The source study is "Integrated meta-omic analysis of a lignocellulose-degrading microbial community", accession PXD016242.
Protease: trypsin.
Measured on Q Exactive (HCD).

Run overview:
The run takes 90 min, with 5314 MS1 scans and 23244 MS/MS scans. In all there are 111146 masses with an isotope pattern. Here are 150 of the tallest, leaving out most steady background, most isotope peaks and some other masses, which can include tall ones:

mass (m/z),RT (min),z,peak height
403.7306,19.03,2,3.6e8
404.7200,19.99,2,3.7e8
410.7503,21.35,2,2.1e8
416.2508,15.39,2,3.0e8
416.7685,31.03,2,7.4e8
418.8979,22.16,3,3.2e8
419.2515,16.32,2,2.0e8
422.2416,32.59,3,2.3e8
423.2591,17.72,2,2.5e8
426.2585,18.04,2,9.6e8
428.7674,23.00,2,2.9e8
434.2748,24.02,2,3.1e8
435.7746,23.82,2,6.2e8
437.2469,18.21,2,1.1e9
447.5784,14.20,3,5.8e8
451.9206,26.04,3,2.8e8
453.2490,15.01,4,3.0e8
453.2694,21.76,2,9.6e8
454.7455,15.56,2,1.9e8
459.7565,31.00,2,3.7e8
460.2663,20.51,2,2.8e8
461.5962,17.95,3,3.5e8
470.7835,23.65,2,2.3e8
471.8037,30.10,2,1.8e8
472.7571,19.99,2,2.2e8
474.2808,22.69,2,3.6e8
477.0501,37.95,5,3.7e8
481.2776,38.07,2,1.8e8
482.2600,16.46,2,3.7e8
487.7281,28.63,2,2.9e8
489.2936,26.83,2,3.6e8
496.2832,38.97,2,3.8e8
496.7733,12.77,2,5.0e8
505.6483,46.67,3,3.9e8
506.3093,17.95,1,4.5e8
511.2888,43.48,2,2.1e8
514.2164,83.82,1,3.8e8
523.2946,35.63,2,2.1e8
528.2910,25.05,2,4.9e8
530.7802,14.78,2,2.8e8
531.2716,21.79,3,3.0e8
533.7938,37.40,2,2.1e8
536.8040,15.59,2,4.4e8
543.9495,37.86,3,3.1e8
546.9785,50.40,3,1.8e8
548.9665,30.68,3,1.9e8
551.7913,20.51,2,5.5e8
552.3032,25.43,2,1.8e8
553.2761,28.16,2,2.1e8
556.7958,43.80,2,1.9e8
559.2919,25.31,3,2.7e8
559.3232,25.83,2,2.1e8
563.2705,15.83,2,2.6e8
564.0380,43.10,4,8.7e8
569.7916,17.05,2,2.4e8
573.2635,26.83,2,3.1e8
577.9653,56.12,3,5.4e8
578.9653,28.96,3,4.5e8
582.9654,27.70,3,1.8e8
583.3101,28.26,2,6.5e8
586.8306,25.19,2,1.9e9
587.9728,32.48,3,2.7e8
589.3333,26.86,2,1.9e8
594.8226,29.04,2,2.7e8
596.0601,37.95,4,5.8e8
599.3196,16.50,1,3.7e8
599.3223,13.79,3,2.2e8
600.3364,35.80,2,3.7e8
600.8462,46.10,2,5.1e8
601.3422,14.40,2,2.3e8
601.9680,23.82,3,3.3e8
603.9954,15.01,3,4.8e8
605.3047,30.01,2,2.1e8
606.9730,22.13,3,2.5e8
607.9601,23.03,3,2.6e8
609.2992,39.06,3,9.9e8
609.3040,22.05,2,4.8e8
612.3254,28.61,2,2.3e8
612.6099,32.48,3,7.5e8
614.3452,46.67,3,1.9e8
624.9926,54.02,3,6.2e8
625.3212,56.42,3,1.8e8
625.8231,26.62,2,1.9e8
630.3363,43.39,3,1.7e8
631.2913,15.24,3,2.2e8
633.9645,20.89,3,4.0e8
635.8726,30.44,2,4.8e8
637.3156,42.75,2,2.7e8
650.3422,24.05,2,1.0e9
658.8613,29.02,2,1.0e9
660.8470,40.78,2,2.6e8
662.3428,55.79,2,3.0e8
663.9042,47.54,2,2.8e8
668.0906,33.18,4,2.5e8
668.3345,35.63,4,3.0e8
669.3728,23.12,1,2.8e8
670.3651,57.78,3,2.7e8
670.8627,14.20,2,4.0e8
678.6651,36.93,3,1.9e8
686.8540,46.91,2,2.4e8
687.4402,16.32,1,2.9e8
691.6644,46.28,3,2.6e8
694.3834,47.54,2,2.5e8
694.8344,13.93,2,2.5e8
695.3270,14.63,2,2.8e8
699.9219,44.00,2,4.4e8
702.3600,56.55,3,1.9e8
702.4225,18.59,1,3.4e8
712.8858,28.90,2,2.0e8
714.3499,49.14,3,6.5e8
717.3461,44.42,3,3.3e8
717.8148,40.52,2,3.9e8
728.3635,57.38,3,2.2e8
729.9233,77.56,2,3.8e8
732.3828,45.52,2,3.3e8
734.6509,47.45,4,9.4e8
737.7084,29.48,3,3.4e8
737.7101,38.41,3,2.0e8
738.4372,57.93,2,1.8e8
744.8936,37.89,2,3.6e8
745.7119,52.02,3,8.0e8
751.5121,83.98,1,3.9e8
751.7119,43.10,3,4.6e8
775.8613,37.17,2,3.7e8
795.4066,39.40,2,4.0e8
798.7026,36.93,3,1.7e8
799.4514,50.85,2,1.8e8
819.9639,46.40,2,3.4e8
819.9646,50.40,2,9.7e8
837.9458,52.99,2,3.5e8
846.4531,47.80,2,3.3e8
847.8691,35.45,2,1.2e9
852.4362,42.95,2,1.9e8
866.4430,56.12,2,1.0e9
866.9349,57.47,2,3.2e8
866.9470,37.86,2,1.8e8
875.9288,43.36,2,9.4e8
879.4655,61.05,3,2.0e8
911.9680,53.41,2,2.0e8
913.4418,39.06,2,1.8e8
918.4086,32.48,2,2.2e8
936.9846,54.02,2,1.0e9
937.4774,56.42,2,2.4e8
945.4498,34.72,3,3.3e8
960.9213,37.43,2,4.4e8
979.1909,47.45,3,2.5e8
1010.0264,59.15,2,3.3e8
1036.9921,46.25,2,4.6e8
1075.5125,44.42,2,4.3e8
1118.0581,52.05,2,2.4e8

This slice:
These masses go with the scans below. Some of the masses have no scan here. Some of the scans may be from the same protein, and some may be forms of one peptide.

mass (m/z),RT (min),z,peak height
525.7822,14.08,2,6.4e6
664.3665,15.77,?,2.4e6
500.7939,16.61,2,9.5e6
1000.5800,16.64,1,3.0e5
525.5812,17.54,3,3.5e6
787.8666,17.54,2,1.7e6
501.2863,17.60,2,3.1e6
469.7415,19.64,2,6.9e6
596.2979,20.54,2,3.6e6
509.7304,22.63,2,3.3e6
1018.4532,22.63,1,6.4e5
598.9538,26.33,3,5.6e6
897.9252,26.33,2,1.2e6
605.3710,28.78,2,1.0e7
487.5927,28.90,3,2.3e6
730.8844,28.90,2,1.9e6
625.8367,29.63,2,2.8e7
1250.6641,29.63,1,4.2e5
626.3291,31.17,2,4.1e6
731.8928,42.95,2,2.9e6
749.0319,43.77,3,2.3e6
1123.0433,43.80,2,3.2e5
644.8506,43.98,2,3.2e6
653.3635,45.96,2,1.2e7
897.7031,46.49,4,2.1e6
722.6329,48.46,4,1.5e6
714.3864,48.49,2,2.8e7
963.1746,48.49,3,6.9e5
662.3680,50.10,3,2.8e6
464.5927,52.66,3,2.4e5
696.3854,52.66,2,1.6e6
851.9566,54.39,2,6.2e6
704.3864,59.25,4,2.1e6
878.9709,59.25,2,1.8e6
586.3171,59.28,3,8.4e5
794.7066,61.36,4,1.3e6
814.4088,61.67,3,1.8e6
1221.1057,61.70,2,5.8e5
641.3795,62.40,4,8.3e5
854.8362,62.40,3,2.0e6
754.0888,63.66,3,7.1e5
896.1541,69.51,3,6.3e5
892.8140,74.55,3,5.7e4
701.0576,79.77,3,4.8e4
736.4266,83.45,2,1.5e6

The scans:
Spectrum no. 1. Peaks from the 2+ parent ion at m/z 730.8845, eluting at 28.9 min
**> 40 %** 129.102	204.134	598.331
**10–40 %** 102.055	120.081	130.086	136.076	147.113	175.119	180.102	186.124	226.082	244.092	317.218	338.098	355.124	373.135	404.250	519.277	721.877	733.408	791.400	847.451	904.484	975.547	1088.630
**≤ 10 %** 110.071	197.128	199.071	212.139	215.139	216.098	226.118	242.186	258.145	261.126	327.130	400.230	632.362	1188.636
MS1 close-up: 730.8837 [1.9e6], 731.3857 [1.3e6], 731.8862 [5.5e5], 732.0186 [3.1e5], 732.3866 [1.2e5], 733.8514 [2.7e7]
Explained peaks: 102.055 = a1, 129.102 = y1-18, 130.086 = y1-17, 147.113 = y1, 186.124 = y2-18, 197.128 = internal TL-18, 204.134 = y2, 215.139 = internal TL, 216.098 = a2, 226.082 = b2-18, 242.186 = internal LK, 244.092 = b2, 258.145 = internal SLG, 317.218 = y3, 355.124 = b3-18, 373.135 = b3, 404.250 = y4, 519.277 = y5, 632.362 = y6, 721.877 = precursor-18^2, 733.408 = y7, 847.451 = y8, 975.547 = y9, 1088.630 = y10
Top candidate: ENELKNTLDSLGK, 0.99
Protein: Small GTP-binding protein (Cthe_0042, A3DBF4, Acetivibrio thermocellus)

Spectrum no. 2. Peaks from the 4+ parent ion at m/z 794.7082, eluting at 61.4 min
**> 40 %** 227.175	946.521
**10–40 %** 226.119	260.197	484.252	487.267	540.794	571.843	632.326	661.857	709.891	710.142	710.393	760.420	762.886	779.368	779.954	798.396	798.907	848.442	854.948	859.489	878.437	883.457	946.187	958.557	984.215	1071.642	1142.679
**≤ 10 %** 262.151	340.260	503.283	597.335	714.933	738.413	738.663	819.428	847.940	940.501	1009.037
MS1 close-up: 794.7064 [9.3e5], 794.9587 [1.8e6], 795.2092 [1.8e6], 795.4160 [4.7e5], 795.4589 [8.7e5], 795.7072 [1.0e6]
Explained peaks: 226.119 = internal PQ, 227.175 = b2, 260.197 = y2, 340.260 = b3, 503.283 = y4, 571.843 = y10^2, 632.326 = y5, 709.891 = y25^4, 710.142 = y25^4 isotope, 710.393 = y25^4 2nd isotope, 760.420 = y6, 859.489 = y7, 946.187 = y25^3, 946.521 = y25^3 isotope, 958.557 = y8, 1071.642 = y9, 1142.679 = y10
Top candidate: LILPQQQTIRDILESDAVAIVVKENELK, 0.90
Protein: Small GTP-binding protein (Cthe_0042, A3DBF4, Acetivibrio thermocellus)

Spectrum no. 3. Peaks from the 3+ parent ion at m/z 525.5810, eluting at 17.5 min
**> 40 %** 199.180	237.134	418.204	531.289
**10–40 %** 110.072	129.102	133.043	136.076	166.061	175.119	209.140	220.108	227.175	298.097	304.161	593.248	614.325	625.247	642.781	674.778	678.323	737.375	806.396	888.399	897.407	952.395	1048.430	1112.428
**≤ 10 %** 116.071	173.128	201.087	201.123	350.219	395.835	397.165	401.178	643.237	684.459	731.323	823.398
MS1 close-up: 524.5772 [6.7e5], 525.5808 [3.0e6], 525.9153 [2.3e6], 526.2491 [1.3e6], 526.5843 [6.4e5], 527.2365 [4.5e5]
Explained peaks: 110.072 = immonium H, 133.043 = immonium C(cam), 175.119 = y1, 199.180 = a2, 209.140 = internal VH-28, 227.175 = b2, 237.134 = internal VH, 298.097 = internal HC(+57.02), 304.161 = y2, 350.219 = internal IVH, 397.165 = internal VHC(+57.02), 401.178 = y3-17, 418.204 = y3, 531.289 = y4, 593.248 = y10-64^2, 614.325 = y5-64, 625.247 = y10^2, 642.781 = y11-64^2, 674.778 = y11^2, 678.323 = y5, 731.323 = y12^2, 737.375 = b7, 888.399 = y8-64, 897.407 = b8, 952.395 = y8, 1048.430 = y9-64, 1112.428 = y9
Top candidate: LIVHC(+57.02)GGC(+57.02)M(+15.99)LNER, 0.99
Protein: Small GTP-binding protein (Cthe_0042, A3DBF4, Acetivibrio thermocellus)

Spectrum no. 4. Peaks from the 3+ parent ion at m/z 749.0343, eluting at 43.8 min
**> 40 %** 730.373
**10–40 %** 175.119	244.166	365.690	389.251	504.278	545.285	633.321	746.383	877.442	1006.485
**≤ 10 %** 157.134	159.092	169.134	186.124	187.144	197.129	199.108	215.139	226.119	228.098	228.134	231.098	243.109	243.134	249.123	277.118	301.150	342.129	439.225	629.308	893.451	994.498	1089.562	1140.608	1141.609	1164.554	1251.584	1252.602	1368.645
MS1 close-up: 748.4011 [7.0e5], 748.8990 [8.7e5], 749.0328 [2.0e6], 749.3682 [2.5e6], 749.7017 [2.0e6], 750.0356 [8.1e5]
Explained peaks: 175.119 = y1, 186.124 = y3-18^2, 187.144 = internal LT-28, 197.129 = internal LT-18, 215.139 = internal LT, 226.119 = b2-17, 228.134 = internal NL, 231.098 = internal TE, 249.123 = internal FT, 277.118 = internal FE, 342.129 = internal PED, 365.690 = y6^2, 389.251 = y3, 439.225 = y7^2, 504.278 = y4, 633.321 = y5, 730.373 = y6, 746.383 = b6, 877.442 = y7, 893.451 = b7, 994.498 = b8, 1006.485 = y8, 1164.554 = y10, 1251.584 = y11, 1368.645 = b12
Top candidate: KNLNFEFTSGTEFPEDLTR, 0.99
Protein: Small GTP-binding protein (Cthe_0042, A3DBF4, Acetivibrio thermocellus)

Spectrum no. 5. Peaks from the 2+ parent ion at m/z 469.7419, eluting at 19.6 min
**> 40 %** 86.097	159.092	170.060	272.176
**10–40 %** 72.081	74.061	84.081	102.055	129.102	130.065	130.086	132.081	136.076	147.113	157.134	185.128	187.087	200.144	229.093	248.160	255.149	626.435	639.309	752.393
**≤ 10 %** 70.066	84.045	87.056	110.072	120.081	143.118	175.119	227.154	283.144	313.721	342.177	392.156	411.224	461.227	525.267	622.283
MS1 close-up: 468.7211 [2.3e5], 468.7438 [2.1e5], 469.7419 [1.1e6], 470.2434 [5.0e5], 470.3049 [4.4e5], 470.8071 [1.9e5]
Explained peaks: 74.061 = immonium T, 84.081 = immonium K-17, 86.097 = immonium L/I, 87.056 = immonium N, 129.102 = y1-18, 130.086 = y1-17, 136.076 = immonium Y, 147.113 = y1, 159.092 = immonium W, 229.093 = internal NN, 248.160 = y2, 272.176 = a2, 342.177 = internal INN, 392.156 = internal NNY, 411.224 = y3, 461.227 = precursor-17^2, 525.267 = y4, 622.283 = y5-17, 639.309 = y5, 752.393 = y6
Top candidate: WINNYTK, 0.99
Protein: Small GTP-binding protein (Cthe_0042, A3DBF4, Acetivibrio thermocellus)

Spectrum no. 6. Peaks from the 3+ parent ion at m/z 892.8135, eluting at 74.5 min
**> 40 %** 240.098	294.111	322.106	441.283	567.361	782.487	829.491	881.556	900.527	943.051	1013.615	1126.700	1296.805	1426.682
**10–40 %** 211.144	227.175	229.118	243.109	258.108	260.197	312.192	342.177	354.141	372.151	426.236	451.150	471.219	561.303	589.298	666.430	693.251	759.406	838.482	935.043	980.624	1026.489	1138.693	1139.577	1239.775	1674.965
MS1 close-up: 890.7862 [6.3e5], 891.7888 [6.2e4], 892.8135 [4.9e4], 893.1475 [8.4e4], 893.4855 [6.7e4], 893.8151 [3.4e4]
Explained peaks: 211.144 = internal PI, 227.175 = internal IL, 229.118 = internal VE, 240.098 = internal EQ-18, 243.109 = internal QN, 258.108 = internal EQ, 260.197 = y2, 294.111 = a3, 312.192 = internal PIT, 322.106 = b3, 342.177 = internal QNV, 354.141 = internal EQN-18, 372.151 = internal EQN, 426.236 = internal PITN, 451.150 = b4, 471.219 = internal VEQN, 567.361 = y5, 589.298 = internal PITNY, 666.430 = y6, 693.251 = b6, 829.491 = y7, 900.527 = y8, 943.051 = y17^2, 1013.615 = y9, 1126.700 = y10, 1239.775 = y11, 1296.805 = y12, 1674.965 = y15
Top candidate: C(+47.98)AVEQNVPITNYGILIAYVHGILK, 0.85
Protein: Small GTP-binding protein (Cthe_0042, A3DBF4, Acetivibrio thermocellus)

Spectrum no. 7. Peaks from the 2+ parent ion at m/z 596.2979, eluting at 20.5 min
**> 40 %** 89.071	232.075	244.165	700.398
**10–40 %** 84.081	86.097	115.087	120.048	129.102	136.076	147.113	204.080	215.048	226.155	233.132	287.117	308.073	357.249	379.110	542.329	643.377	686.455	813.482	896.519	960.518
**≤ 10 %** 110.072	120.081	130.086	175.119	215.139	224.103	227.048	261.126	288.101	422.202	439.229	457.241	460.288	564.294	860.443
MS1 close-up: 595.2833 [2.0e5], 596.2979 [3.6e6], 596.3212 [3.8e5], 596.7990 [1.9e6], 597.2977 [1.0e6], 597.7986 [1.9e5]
Explained peaks: no assignments
Top candidate: unidentified

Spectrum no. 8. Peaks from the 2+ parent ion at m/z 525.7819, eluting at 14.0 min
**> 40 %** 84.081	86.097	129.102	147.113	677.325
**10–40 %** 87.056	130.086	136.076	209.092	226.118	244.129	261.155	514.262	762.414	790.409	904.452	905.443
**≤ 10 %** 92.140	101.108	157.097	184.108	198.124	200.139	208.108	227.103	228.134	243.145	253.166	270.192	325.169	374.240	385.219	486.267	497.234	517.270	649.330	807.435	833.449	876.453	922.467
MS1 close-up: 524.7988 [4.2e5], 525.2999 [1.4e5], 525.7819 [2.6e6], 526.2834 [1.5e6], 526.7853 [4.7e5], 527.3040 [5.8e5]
Explained peaks: 84.081 = immonium K-17, 86.097 = immonium L/I, 87.056 = immonium N, 101.108 = immonium K, 129.102 = y1-18, 130.086 = y1-17, 136.076 = immonium Y, 147.113 = y1, 200.139 = internal IN-28, 228.134 = internal IN, 243.145 = y2-18, 244.129 = y2-17, 253.166 = b2-17, 261.155 = y2, 270.192 = b2, 374.240 = y3, 385.219 = b3, 486.267 = a4, 497.234 = b4-17, 514.262 = b4, 517.270 = precursor-17^2, 649.330 = a5, 677.325 = b5, 762.414 = a6, 790.409 = b6, 876.453 = a7, 904.452 = b7
Top candidate: IRDEYINK, 0.99
Protein: V-type ATP synthase beta chain (atpB, B5Y8B6, Coprothermobacter proteolyticus)

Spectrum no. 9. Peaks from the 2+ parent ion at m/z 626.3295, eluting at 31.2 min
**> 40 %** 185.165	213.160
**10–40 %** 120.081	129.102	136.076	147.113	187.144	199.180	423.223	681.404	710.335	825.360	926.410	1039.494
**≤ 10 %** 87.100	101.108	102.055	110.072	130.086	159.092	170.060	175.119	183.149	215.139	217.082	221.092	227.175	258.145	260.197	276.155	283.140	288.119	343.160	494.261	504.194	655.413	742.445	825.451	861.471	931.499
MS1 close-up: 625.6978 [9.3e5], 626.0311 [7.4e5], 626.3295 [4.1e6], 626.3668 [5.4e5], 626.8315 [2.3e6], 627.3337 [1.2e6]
Explained peaks: 101.108 = immonium K, 102.055 = immonium E, 120.081 = immonium F, 129.102 = y1-18, 130.086 = y1-17, 147.113 = y1, 185.165 = a2, 187.144 = internal IT-28, 213.160 = b2, 215.139 = internal IT, 217.082 = internal TD, 258.145 = y2-18, 276.155 = y2, 288.119 = internal SQ(+0.98)A, 423.223 = y3, 494.261 = y4, 710.335 = y6, 825.360 = y7, 926.410 = y8, 1039.494 = y9
Top candidate: LVITDSQ(+0.98)AFEK, 0.95
Protein: Small GTP-binding protein (Cthe_0042, A3DBF4, Acetivibrio thermocellus)

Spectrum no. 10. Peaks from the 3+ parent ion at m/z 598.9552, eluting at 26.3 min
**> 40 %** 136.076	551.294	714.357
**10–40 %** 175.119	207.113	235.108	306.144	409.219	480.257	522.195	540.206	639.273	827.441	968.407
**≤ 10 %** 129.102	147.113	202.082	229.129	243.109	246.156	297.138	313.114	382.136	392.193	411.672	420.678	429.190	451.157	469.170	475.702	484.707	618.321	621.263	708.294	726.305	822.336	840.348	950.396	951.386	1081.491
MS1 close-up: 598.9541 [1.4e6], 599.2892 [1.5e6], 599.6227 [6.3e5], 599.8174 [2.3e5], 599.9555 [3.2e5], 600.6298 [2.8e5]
Explained peaks: 136.076 = immonium Y, 175.119 = y1, 202.082 = internal SN, 207.113 = internal YA-28, 229.129 = y2-17, 235.108 = internal YA, 243.109 = internal NQ, 246.156 = y2, 306.144 = internal YAA, 382.136 = b3, 392.193 = y3-17, 409.219 = y3, 411.672 = b8-18^2, 420.678 = b8^2, 451.157 = b4-18, 469.170 = b4, 475.702 = b9-18^2, 480.257 = y4, 484.707 = b9^2, 522.195 = b5-18, 540.206 = b5, 551.294 = y5, 621.263 = b6-18, 639.273 = b6, 708.294 = b7-18, 714.357 = y6, 726.305 = b7, 822.336 = b8-18, 827.441 = y7, 840.348 = b8, 950.396 = b9-18, 951.386 = b9-17, 968.407 = b9, 1081.491 = b10
Top candidate: EDHSAVSNQLYAAYAR, 0.99
Protein: V-type ATP synthase beta chain (atpB, B5Y8B6, Coprothermobacter proteolyticus)

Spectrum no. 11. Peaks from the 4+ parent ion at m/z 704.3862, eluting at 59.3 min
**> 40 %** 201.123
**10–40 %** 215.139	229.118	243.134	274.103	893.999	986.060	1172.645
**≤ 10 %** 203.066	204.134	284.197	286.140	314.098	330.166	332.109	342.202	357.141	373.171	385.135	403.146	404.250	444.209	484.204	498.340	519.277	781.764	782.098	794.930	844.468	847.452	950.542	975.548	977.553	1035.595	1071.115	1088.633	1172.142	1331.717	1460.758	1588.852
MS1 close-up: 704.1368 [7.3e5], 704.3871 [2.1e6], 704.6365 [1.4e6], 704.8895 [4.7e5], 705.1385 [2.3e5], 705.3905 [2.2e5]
Explained peaks: 201.123 = a2, 203.066 = internal SD, 204.134 = y2, 215.139 = internal TL, 229.118 = b2, 243.134 = internal LE, 274.103 = internal SDA, 284.197 = internal VAI, 286.140 = internal DAV, 314.098 = internal ESD-18, 330.166 = internal LES, 332.109 = internal ESD, 342.202 = b3, 373.171 = internal SDAV, 403.146 = internal ESDA, 404.250 = y4, 444.209 = internal NTLD, 519.277 = y5, 781.764 = y22^3, 782.098 = y22^3 isotope, 794.930 = y14^2, 844.468 = y15^2, 847.452 = y8, 893.999 = y16^2, 950.542 = y17^2, 975.548 = y9, 977.553 = y18-17^2, 986.060 = y18^2, 1035.595 = y19^2, 1071.115 = y20^2, 1088.633 = y10, 1172.142 = y22^2, 1172.645 = y22^2 isotope, 1331.717 = y12, 1460.758 = y13, 1588.852 = y14
Top candidate: DILESDAVAIVVKENELKNTLDSLGK at M+1, 0.99
Protein: Small GTP-binding protein (Cthe_0042, A3DBF4, Acetivibrio thermocellus)

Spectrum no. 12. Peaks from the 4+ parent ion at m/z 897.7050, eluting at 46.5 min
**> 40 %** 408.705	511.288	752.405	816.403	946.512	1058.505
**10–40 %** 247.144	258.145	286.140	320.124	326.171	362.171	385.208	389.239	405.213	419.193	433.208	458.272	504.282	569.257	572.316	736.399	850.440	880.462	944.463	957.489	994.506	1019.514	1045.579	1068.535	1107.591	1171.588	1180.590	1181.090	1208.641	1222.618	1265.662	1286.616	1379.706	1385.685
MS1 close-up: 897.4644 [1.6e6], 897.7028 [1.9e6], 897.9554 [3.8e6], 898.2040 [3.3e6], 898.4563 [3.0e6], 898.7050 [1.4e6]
Explained peaks: 247.144 = b2, 286.140 = internal DGL, 320.124 = internal FDG, 326.171 = internal PLD, 362.171 = b3, 408.705 = y7^2, 419.193 = b4, 433.208 = internal FDGL, 458.272 = y4, 511.288 = internal PLDGK, 572.316 = y5, 752.405 = y7-64, 816.403 = y7, 880.462 = y9-64, 944.463 = y9, 957.489 = y26^3, 994.506 = y10-64, 1019.514 = y18^2, 1058.505 = y10, 1107.591 = y11-64, 1171.588 = y11, 1180.590 = y21^2, 1181.090 = y21^2 isotope, 1222.618 = y12-64, 1286.616 = y12, 1385.685 = y13
Top candidate: VFDGLGEPLDGKPQPFVDKYVDINGAPM(+15.99)NPVSR, 0.90
Protein: V-type ATP synthase beta chain (atpB, B5Y8B6, Coprothermobacter proteolyticus)

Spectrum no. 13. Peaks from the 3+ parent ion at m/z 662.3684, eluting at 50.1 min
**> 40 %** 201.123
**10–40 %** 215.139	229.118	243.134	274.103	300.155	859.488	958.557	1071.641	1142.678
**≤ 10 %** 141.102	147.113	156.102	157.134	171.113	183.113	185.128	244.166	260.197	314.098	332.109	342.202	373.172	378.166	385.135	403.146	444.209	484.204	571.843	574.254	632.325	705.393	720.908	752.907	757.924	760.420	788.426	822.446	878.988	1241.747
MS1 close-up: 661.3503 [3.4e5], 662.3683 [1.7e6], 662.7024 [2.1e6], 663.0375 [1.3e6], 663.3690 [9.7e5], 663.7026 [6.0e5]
Relative to scan 2, the neutral mass is about 1190.72 Da lighter. The peaks in common include that scan's y2, y5, y6, y7, y8, y9, y10 and y10^2.
Explained peaks: 147.113 = y1, 157.134 = internal AI-28, 171.113 = internal AV, 185.128 = internal AI, 201.123 = a2, 215.139 = internal LE-28, 229.118 = b2, 243.134 = internal LE, 260.197 = y2, 274.103 = internal SDA, 314.098 = internal ESD-18, 332.109 = internal ESD, 342.202 = b3, 373.172 = internal SDAV, 403.146 = internal ESDA, 571.843 = y10^2, 632.325 = y5, 757.924 = y14^2, 760.420 = y6, 822.446 = y15^2, 859.488 = y7, 878.988 = y16^2, 958.557 = y8, 1071.641 = y9, 1142.678 = y10, 1241.747 = y11
Top candidate: DILESDAVAIVVKENELK, 0.99
Protein: Small GTP-binding protein (Cthe_0042, A3DBF4, Acetivibrio thermocellus)

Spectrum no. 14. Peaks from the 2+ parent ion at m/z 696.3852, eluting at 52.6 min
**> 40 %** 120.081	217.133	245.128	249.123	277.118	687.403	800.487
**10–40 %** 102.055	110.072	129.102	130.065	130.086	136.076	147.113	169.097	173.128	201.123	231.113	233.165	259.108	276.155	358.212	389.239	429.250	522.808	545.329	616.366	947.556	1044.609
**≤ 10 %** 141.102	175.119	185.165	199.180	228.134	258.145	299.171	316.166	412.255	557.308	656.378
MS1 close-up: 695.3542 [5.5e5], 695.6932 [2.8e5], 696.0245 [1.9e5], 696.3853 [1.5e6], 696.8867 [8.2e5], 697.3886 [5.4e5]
Explained peaks: 102.055 = a1, 120.081 = immonium F, 129.102 = y1-18, 130.086 = y1-17, 141.102 = internal AP-28, 147.113 = y1, 169.097 = internal AP, 217.133 = internal PF-28, 228.134 = internal AGV, 245.128 = internal PF, 249.123 = a2, 258.145 = y2-18, 259.108 = b2-18, 276.155 = y2, 277.118 = b2, 299.171 = internal AAGV, 316.166 = internal FAP, 358.212 = internal PFI, 389.239 = y3, 429.250 = internal APFI, 522.808 = y10^2, 545.329 = y5, 557.308 = internal PFIAAG, 616.366 = y6, 687.403 = y7, 800.487 = y8, 947.556 = y9, 1044.609 = y10
Top candidate: EFAPFIAAGVLEK, 0.99
Protein: Flavin oxidoreductase/NADH oxidase (Cst_c00410, L7VNF9, Thermoclostridium stercorarium)

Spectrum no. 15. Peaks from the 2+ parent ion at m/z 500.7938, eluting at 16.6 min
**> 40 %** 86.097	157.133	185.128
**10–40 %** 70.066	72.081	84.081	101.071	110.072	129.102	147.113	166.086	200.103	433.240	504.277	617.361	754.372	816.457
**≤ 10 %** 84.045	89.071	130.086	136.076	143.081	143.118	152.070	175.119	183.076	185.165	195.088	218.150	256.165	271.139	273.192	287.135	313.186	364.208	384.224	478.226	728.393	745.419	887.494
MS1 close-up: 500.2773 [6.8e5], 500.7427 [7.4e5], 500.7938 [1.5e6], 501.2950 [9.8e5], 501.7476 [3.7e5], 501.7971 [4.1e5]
Explained peaks: 84.045 = immonium Q-17, 84.081 = immonium K-17, 86.097 = immonium L/I, 101.071 = immonium Q, 129.102 = y1-18, 130.086 = y1-17, 143.081 = internal AA, 147.113 = y1, 157.133 = a2, 185.128 = b2, 200.103 = internal AQ, 218.150 = y2, 256.165 = b3, 271.139 = internal AAQ, 287.135 = internal ASQ, 313.186 = internal AQI, 364.208 = y7-18^2, 384.224 = b4, 433.240 = y4, 504.277 = y5, 617.361 = y6, 728.393 = y7-17, 745.419 = y7, 816.457 = y8, 887.494 = y9
Top candidate: LAAQIASQAK, 0.99
Protein: V-type ATP synthase beta chain (atpB, B5Y8B6, Coprothermobacter proteolyticus)

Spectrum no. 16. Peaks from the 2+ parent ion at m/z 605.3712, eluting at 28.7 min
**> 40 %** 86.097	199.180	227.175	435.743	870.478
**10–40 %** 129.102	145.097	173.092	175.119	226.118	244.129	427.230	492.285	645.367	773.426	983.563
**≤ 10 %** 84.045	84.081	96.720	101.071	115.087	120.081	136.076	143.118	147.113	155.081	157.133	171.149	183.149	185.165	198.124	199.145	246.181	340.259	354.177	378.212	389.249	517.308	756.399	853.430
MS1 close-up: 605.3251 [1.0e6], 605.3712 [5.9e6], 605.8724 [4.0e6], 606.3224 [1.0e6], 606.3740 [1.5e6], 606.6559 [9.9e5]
Explained peaks: 84.045 = immonium Q-17, 86.097 = immonium L/I, 101.071 = immonium Q, 175.119 = y1, 198.124 = internal PQ-28, 199.180 = a2, 226.118 = internal PQ, 227.175 = b2, 340.259 = b3, 354.177 = internal PQQ, 378.212 = y6-18^2, 389.249 = y3, 427.230 = y7-17^2, 435.743 = y7^2, 492.285 = y8^2, 517.308 = y4, 645.367 = y5, 756.399 = y6-17, 773.426 = y6, 870.478 = y7, 983.563 = y8
Top candidate: LILPQQQTIR, 0.99
Protein: Small GTP-binding protein (Cthe_0042, A3DBF4, Acetivibrio thermocellus)

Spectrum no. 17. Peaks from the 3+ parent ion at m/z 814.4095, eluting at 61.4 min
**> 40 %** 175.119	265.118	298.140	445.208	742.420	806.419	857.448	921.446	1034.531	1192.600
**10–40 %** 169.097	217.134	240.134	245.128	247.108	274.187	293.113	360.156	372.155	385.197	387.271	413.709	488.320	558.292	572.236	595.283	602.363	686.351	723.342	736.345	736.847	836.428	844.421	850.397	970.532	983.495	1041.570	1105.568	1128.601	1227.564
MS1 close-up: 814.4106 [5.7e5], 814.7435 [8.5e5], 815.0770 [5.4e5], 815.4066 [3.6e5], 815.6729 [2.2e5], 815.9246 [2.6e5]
Explained peaks: 169.097 = internal PA, 175.119 = y1, 265.118 = a2, 274.187 = y2, 293.113 = b2, 298.140 = internal PAE, 372.155 = b3-18, 387.271 = y3, 445.208 = internal PAEF, 488.320 = y4, 558.292 = internal PAEFI, 572.236 = b5-18, 602.363 = y5, 686.351 = internal PAEFIQ, 742.420 = y7-64, 806.419 = y7, 850.397 = b7, 857.448 = y8-64, 921.446 = y8, 970.532 = y9-64, 1034.531 = y9, 1041.570 = y10-64, 1105.568 = y10, 1128.601 = y11-64, 1192.600 = y11
Top candidate: EYPAEFIQTGISAIDGM(+15.99)NTLVR, 0.99
Protein: V-type ATP synthase beta chain (atpB, B5Y8B6, Coprothermobacter proteolyticus)

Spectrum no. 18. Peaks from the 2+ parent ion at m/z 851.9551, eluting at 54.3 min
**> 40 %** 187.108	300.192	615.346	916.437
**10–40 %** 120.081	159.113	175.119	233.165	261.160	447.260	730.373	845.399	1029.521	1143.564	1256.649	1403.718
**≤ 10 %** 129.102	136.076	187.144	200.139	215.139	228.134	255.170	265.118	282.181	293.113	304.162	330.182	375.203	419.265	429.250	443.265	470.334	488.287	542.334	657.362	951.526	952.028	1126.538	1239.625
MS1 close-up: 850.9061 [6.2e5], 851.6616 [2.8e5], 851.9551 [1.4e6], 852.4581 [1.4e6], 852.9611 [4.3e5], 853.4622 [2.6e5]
Explained peaks: 120.081 = immonium F, 159.113 = a2, 175.119 = y1, 187.108 = b2, 187.144 = internal TI-28, 200.139 = internal LN-28, 215.139 = internal TI, 228.134 = internal LN, 233.165 = internal LF-28, 261.160 = internal LF, 282.181 = b3-18, 300.192 = b3, 304.162 = y2, 375.203 = internal FLN, 419.265 = a4, 429.250 = b4-18, 447.260 = b4, 488.287 = internal LFLN, 542.334 = b5-18, 615.346 = y5, 657.362 = b6-17, 730.373 = y6, 845.399 = y7, 916.437 = y8, 1029.521 = y9, 1126.538 = y10-17, 1143.564 = y10, 1239.625 = y11-17, 1256.649 = y11, 1403.718 = y12
Top candidate: SVLFLNLADDPTIER, 0.99
Protein: V-type ATP synthase beta chain (atpB, B5Y8B6, Coprothermobacter proteolyticus)

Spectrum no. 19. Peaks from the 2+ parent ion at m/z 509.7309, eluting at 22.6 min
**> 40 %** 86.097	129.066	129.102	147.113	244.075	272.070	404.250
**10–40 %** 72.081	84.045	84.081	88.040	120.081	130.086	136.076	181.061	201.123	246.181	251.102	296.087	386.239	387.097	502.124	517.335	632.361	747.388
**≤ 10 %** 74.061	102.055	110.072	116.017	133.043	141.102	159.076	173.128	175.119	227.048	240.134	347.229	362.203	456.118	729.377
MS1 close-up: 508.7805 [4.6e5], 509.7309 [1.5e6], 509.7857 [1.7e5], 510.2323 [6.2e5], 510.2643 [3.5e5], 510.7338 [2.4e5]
Explained peaks: 72.081 = immonium V, 74.061 = immonium T, 84.045 = a1, 84.081 = immonium K-17, 86.097 = immonium L/I, 88.040 = immonium D, 129.102 = y1-18, 130.086 = y1-17, 133.043 = immonium C(cam), 147.113 = y1, 159.076 = internal GT, 173.128 = internal TV-28, 201.123 = internal TV, 244.075 = a2, 246.181 = y2, 272.070 = b2, 347.229 = y3, 386.239 = y4-18, 387.097 = b3, 404.250 = y4, 502.124 = b4, 517.335 = y5, 632.361 = y6, 729.377 = y7-18, 747.388 = y7
Top candidate: (-17.03)-QC(+57.02)DDIGTVK, 0.99
Protein: Small GTP-binding protein (Cthe_0042, A3DBF4, Acetivibrio thermocellus)

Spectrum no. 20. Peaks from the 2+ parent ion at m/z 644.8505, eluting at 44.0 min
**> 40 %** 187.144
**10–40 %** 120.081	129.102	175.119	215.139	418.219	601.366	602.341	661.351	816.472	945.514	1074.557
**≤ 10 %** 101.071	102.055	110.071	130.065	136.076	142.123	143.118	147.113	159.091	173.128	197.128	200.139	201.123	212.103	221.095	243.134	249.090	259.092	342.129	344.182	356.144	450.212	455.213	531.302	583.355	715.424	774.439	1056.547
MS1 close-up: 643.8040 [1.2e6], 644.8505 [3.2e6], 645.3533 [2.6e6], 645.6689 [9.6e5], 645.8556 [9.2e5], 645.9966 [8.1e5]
Explained peaks: 102.055 = immonium E, 159.091 = immonium W, 175.119 = y1, 187.144 = a2, 197.128 = b2-18, 215.139 = b2, 243.134 = internal IE, 259.092 = internal EE, 344.182 = b3, 418.219 = y3, 455.213 = b4-18, 531.302 = y4, 602.341 = y5, 715.424 = y6, 816.472 = y7, 945.514 = y8, 1056.547 = y9-18, 1074.557 = y9
Top candidate: TIEETLAIGWR, 0.99
Protein: V-type ATP synthase beta chain (atpB, B5Y8B6, Coprothermobacter proteolyticus)

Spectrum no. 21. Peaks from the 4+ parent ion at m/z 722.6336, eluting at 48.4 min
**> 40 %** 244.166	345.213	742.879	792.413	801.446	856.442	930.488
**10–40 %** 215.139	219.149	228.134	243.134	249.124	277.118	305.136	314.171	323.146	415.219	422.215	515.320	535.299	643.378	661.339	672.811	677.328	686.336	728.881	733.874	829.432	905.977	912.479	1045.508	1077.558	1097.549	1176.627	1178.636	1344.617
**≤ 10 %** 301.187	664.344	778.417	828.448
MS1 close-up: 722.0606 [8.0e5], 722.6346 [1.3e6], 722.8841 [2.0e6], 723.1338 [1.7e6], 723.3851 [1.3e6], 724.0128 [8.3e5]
Explained peaks: 215.139 = internal LT, 228.134 = internal QV, 243.134 = internal LE, 244.166 = y2, 249.124 = internal FE-28, 277.118 = internal FE, 305.136 = b3-18, 323.146 = b3, 345.213 = y3, 422.215 = b4, 515.320 = y5, 535.299 = b5, 643.378 = y6, 664.344 = b6, 677.328 = b12-18^2, 686.336 = b12^2, 733.874 = b13-18^2, 742.879 = b13^2, 792.413 = b14^2, 801.446 = y8, 856.442 = b15^2, 905.977 = b16^2, 912.479 = y9-18, 930.488 = y9, 1077.558 = y10, 1176.627 = y11
Top candidate: HGQVLETTDRFSLVQVFEGTQGLTPK, 0.99
Protein: V-type ATP synthase beta chain (atpB, B5Y8B6, Coprothermobacter proteolyticus)

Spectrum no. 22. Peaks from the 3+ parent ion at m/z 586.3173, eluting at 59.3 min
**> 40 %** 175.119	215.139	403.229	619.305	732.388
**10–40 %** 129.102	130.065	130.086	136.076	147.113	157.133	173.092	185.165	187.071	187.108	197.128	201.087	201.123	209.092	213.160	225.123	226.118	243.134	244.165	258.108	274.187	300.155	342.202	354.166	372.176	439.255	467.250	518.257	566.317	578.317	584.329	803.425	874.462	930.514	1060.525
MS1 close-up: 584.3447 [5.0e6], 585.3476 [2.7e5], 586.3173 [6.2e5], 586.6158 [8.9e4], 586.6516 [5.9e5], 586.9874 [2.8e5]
Explained peaks: 173.092 = internal EA-28, 175.119 = y1, 185.165 = internal IV-28, 187.071 = internal GE, 201.087 = internal EA, 213.160 = internal IV, 215.139 = a2, 225.123 = b2-18, 243.134 = b2, 258.108 = internal GEA, 300.155 = internal LGE, 342.202 = internal EIV, 354.166 = b3-18, 372.176 = b3, 403.229 = y3, 467.250 = b4-18, 518.257 = y4, 566.317 = b5-18, 584.329 = b5, 619.305 = y5, 732.388 = y6, 803.425 = y7, 874.462 = y8, 1060.525 = y10
Top candidate: ELEIVLGEAALTDLDR, 0.99
Protein: V-type ATP synthase beta chain (atpB, B5Y8B6, Coprothermobacter proteolyticus)

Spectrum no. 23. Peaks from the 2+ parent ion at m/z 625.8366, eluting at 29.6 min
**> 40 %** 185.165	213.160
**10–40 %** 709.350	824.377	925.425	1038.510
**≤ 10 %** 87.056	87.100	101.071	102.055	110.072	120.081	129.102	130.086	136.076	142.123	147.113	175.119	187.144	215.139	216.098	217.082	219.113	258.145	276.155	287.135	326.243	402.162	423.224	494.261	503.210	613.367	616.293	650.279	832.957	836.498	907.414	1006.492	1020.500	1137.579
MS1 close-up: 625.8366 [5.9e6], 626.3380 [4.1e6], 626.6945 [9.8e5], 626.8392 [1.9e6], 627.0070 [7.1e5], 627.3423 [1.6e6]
Relative to scan 9, this peptide measures about 0.99 Da lighter. Recurring here: scan 9's b2, y1, y2, y3 and y4. Shifted by that mass: scan 9's y6 to 709.350, y7 to 824.377, y8 to 925.425, y9 to 1038.510.
Explained peaks: 101.071 = immonium Q, 102.055 = immonium E, 120.081 = immonium F, 129.102 = y1-18, 130.086 = y1-17, 147.113 = y1, 185.165 = a2, 187.144 = internal IT-28, 213.160 = b2, 215.139 = internal IT, 216.098 = internal SQ, 217.082 = internal TD, 219.113 = internal AF, 258.145 = y2-18, 276.155 = y2, 287.135 = internal SQA, 326.243 = b3, 402.162 = internal DSQA, 423.224 = y3, 494.261 = y4, 709.350 = y6, 824.377 = y7, 907.414 = y8-18, 925.425 = y8, 1020.500 = y9-18, 1038.510 = y9, 1137.579 = y10
Top candidate: LVITDSQAFEK, 0.99
Protein: Small GTP-binding protein (Cthe_0042, A3DBF4, Acetivibrio thermocellus)

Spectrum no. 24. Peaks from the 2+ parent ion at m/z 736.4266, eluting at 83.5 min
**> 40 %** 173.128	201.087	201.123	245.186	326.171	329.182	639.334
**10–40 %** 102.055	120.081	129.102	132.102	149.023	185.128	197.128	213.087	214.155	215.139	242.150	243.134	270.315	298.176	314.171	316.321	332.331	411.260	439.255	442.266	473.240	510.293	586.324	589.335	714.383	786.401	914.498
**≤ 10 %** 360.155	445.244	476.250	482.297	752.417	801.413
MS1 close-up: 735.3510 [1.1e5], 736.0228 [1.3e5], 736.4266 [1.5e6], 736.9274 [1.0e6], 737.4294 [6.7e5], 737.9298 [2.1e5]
Explained peaks: 102.055 = immonium E, 120.081 = immonium F, 132.102 = y1, 173.128 = a2, 185.128 = internal LA, 201.087 = internal AE, 201.123 = b2, 213.087 = internal PD, 214.155 = internal LQ-28, 215.139 = internal EI-28, 242.150 = internal LQ, 243.134 = internal EI, 245.186 = y2, 314.171 = internal LAE, 326.171 = internal PDI, 329.182 = b3, 360.155 = internal FPD, 439.255 = internal PDIL, 442.266 = b4, 473.240 = internal IFPD, 510.293 = internal PDILA, 589.335 = b5, 639.334 = internal PDILAE, 801.413 = b7, 914.498 = b8
Top candidate: SLQIFPDILAEIL, 0.99
Protein: Small GTP-binding protein (Cthe_0042, A3DBF4, Acetivibrio thermocellus)

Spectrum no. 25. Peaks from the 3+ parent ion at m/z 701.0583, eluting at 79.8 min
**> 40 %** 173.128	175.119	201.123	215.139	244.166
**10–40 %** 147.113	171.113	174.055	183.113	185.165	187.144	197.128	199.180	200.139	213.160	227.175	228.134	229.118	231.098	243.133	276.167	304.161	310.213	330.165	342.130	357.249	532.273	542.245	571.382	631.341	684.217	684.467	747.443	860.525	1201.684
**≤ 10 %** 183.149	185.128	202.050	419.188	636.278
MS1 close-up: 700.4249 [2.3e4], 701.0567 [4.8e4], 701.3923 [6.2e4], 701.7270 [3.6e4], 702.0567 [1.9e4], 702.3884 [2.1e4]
Explained peaks: no assignments
Top candidate: unassigned

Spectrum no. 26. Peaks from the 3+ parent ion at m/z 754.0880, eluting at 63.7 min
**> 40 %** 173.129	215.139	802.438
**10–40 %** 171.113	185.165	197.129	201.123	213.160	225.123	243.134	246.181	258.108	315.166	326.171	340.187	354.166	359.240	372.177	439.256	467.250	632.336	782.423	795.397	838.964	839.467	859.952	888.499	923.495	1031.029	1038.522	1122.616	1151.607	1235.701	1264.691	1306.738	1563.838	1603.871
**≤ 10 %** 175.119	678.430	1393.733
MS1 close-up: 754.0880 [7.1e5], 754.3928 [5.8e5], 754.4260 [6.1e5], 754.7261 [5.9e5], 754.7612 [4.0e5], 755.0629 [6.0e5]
Against scan 22, this peptide measures about 503.31 Da heavier. Shared peaks include that scan's b2 and b3. Moved by the same mass: scan 22's y1 to 678.430 (y5 here), y5 to 1122.616 (y9 here), y6 to 1235.701 (y10 here), y7 to 1306.738 (y11 here), y10 to 1563.838 (y14 here).
Explained peaks: 215.139 = a2, 225.123 = b2-18, 243.134 = b2, 246.181 = y2, 258.108 = internal GEA, 354.166 = b3-18, 372.177 = b3, 467.250 = b4-18, 678.430 = y5, 782.423 = y14^2, 838.964 = y15^2, 839.467 = y15^2 isotope, 888.499 = y16^2, 1122.616 = y9, 1235.701 = y10, 1306.738 = y11, 1563.838 = y14
Top candidate: ELEIVLGEAALTDLDRLYVK, 0.99
Protein: V-type ATP synthase beta chain (atpB, B5Y8B6, Coprothermobacter proteolyticus)

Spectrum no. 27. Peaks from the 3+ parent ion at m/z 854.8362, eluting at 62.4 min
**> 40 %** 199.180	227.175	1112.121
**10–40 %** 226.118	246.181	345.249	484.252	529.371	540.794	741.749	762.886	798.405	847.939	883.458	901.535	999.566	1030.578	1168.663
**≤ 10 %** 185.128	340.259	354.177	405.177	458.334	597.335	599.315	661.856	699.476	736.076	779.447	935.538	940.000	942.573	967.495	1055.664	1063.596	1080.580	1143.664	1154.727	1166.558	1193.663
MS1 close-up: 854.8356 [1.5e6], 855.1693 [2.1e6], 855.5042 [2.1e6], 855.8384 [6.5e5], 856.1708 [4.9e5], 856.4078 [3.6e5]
Compared with scan 2, the neutral mass is about 613.32 Da lighter. Recurring here: scan 2's b2 and b3. Moved by the same mass, divided by the ion's charge: that scan's y8 to 345.249 (y3 here), y9 to 458.334 (y4 here), y10 to 529.371 (y5 here), y25^3 to 741.749 (y20^3 here).
Explained peaks: 185.128 = internal AI, 199.180 = a2, 226.118 = internal PQ, 227.175 = b2, 246.181 = y2, 340.259 = b3, 345.249 = y3, 354.177 = internal PQQ, 458.334 = y4, 529.371 = y5, 699.476 = y7, 741.749 = y20^3, 779.447 = y21^3, 901.535 = y9, 935.538 = y17^2, 999.566 = y18^2, 1030.578 = y10, 1063.596 = y19^2, 1112.121 = y20^2, 1143.664 = y11, 1168.663 = y21^2
Top candidate: LILPQQQTIRDILESDAVAIVVK, 0.99
Protein: Small GTP-binding protein (Cthe_0042, A3DBF4, Acetivibrio thermocellus)

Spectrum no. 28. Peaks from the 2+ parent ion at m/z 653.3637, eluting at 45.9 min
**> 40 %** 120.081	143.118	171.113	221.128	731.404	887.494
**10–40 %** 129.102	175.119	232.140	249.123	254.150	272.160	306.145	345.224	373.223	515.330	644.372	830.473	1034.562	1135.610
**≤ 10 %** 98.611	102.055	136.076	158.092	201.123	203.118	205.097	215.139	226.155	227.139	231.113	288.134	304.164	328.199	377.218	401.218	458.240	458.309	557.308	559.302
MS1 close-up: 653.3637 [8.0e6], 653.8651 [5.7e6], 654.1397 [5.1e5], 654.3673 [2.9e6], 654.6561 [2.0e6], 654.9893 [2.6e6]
Explained peaks: 102.055 = immonium E, 120.081 = immonium F, 143.118 = a2, 158.092 = y1-17, 171.113 = b2, 175.119 = y1, 205.097 = internal FG, 215.139 = internal LT, 221.128 = internal TF-28, 231.113 = internal TF-18, 232.140 = y2, 249.123 = internal TF, 254.150 = b3-18, 272.160 = b3, 288.134 = internal TFG-18, 304.164 = internal FGV, 306.145 = internal TFG, 328.199 = y3-17, 345.224 = y3, 401.218 = b4-18, 458.240 = b5-18, 458.309 = y4, 515.330 = y5, 557.308 = b6-18, 559.302 = y11-18^2, 644.372 = y6, 731.404 = y7, 830.473 = y8, 887.494 = y9, 1034.562 = y10, 1135.610 = y11
Top candidate: GLTFGVSEGILGR, 0.99
Protein: V-type ATP synthase beta chain (atpB, B5Y8B6, Coprothermobacter proteolyticus)

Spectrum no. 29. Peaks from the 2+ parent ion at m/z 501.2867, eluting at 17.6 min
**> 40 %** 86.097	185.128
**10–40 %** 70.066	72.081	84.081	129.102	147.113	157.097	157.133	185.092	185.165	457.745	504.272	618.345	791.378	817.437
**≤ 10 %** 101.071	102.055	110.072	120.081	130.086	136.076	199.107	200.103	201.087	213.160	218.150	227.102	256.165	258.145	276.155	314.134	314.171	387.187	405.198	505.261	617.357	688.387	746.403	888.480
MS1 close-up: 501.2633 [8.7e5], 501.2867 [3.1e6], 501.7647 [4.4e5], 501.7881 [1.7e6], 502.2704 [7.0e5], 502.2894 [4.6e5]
Against scan 15, this peptide measures about 0.99 Da heavier. Recurring here: that scan's b2, b3, y1 and y2. Shifted by that mass: scan 15's y5 to 505.261, y6 to 618.345, y7 to 746.403, y8 to 817.437, y9 to 888.480.
Explained peaks: 84.081 = immonium K-17, 86.097 = immonium L/I, 101.071 = immonium Q, 129.102 = y1-18, 130.086 = y1-17, 147.113 = y1, 157.133 = a2, 185.128 = b2, 200.103 = internal AQ, 201.087 = internal Q(+0.98)A, 218.150 = y2, 256.165 = b3, 505.261 = y5, 618.345 = y6, 746.403 = y7, 817.437 = y8, 888.480 = y9
Top candidate: LAAQIASQ(+0.98)AK, 0.80 or LAAQ(+0.98)IASQAK, 0.15
Protein: V-type ATP synthase beta chain (atpB, B5Y8B6, Coprothermobacter proteolyticus)

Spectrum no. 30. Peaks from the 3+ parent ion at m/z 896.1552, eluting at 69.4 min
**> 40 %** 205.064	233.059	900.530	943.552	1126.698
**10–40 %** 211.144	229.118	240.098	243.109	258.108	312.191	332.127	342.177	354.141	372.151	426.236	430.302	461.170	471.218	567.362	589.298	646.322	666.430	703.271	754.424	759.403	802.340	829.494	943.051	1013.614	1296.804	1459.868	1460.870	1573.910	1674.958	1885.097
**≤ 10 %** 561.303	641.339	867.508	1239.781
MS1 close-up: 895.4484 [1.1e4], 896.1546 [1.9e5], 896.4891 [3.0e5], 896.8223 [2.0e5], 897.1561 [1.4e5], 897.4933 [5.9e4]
Explained peaks: no assignments
Top candidate: no peptide assigned

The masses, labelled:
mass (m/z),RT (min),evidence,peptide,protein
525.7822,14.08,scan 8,IRDEYINK,atpB
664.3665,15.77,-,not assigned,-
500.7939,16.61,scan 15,LAAQIASQAK,atpB
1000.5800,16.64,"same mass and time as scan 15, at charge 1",LAAQIASQAK,atpB
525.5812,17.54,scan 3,LIVHC(+57.02)GGC(+57.02)M(+15.99)LNER,Small GTP-binding protein (A3DBF4)
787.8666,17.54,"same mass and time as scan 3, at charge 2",LIVHC(+57.02)GGC(+57.02)M(+15.99)LNER,Small GTP-binding protein (A3DBF4)
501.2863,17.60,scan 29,LAAQIASQ(+0.98)AK (site uncertain),atpB
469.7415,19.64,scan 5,WINNYTK,Small GTP-binding protein (A3DBF4)
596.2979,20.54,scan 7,not assigned,-
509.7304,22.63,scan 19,(-17.03)-QC(+57.02)DDIGTVK,Small GTP-binding protein (A3DBF4)
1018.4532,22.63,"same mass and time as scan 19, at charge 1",(-17.03)-QC(+57.02)DDIGTVK,Small GTP-binding protein (A3DBF4)
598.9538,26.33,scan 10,EDHSAVSNQLYAAYAR,atpB
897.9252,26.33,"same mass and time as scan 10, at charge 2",EDHSAVSNQLYAAYAR,atpB
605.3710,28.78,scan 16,LILPQQQTIR,Small GTP-binding protein (A3DBF4)
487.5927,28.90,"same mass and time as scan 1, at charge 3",ENELKNTLDSLGK,Small GTP-binding protein (A3DBF4)
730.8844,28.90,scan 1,ENELKNTLDSLGK,Small GTP-binding protein (A3DBF4)
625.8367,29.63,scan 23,LVITDSQAFEK,Small GTP-binding protein (A3DBF4)
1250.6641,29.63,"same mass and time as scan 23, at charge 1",LVITDSQAFEK,Small GTP-binding protein (A3DBF4)
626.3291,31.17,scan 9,LVITDSQ(+0.98)AFEK,Small GTP-binding protein (A3DBF4)
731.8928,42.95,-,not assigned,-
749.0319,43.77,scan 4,KNLNFEFTSGTEFPEDLTR,Small GTP-binding protein (A3DBF4)
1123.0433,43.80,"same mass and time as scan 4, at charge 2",KNLNFEFTSGTEFPEDLTR,Small GTP-binding protein (A3DBF4)
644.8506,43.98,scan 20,TIEETLAIGWR,atpB
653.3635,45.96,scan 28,GLTFGVSEGILGR,atpB
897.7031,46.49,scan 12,VFDGLGEPLDGKPQPFVDKYVDINGAPM(+15.99)NPVSR,atpB
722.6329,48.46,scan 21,HGQVLETTDRFSLVQVFEGTQGLTPK,atpB
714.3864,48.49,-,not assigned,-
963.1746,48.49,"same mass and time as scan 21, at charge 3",HGQVLETTDRFSLVQVFEGTQGLTPK,atpB
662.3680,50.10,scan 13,DILESDAVAIVVKENELK,Small GTP-binding protein (A3DBF4)
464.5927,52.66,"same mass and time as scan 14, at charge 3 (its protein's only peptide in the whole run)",EFAPFIAAGVLEK,Flavin oxidoreductase/NADH oxidase (L7VNF9) (rests on one peptide)
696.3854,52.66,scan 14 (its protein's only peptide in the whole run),EFAPFIAAGVLEK,Flavin oxidoreductase/NADH oxidase (L7VNF9) (rests on one peptide)
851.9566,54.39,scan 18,SVLFLNLADDPTIER,atpB
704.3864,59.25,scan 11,DILESDAVAIVVKENELKNTLDSLGK at M+1,Small GTP-binding protein (A3DBF4)
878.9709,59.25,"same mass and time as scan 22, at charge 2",ELEIVLGEAALTDLDR,atpB
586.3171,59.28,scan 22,ELEIVLGEAALTDLDR,atpB
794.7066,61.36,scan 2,LILPQQQTIRDILESDAVAIVVKENELK,Small GTP-binding protein (A3DBF4)
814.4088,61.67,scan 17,EYPAEFIQTGISAIDGM(+15.99)NTLVR,atpB
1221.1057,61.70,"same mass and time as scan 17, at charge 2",EYPAEFIQTGISAIDGM(+15.99)NTLVR,atpB
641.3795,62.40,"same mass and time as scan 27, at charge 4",LILPQQQTIRDILESDAVAIVVK,Small GTP-binding protein (A3DBF4)
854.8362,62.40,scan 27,LILPQQQTIRDILESDAVAIVVK,Small GTP-binding protein (A3DBF4)
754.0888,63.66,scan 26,ELEIVLGEAALTDLDRLYVK,atpB
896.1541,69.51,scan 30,not assigned,-
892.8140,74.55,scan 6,C(+47.98)AVEQNVPITNYGILIAYVHGILK,Small GTP-binding protein (A3DBF4)
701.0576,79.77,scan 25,not assigned,-
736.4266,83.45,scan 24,SLQIFPDILAEIL,Small GTP-binding protein (A3DBF4)

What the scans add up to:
- Scans 1, 2, 3, 4, 5, 6, 9, 11, 13, 16, 19, 23, 24 and 27: 13 peptides of Small GTP-binding protein (Cthe_0042, A3DBF4, Acetivibrio thermocellus). These scans cover residues 199-234, 238-248, 303-311, 315-340, 343-355, 363-386 and 388-400 of its 400 residues.
- Scans 8, 10, 12, 15, 17, 18, 20, 21, 22, 26, 28 and 29: 11 peptides of V-type ATP synthase beta chain (atpB, B5Y8B6, Coprothermobacter proteolyticus). These scans cover residues 40-65, 75-142, 159-168, 206-220, 362-377, 383-402, 421-431 and 444-451 of its 458 residues.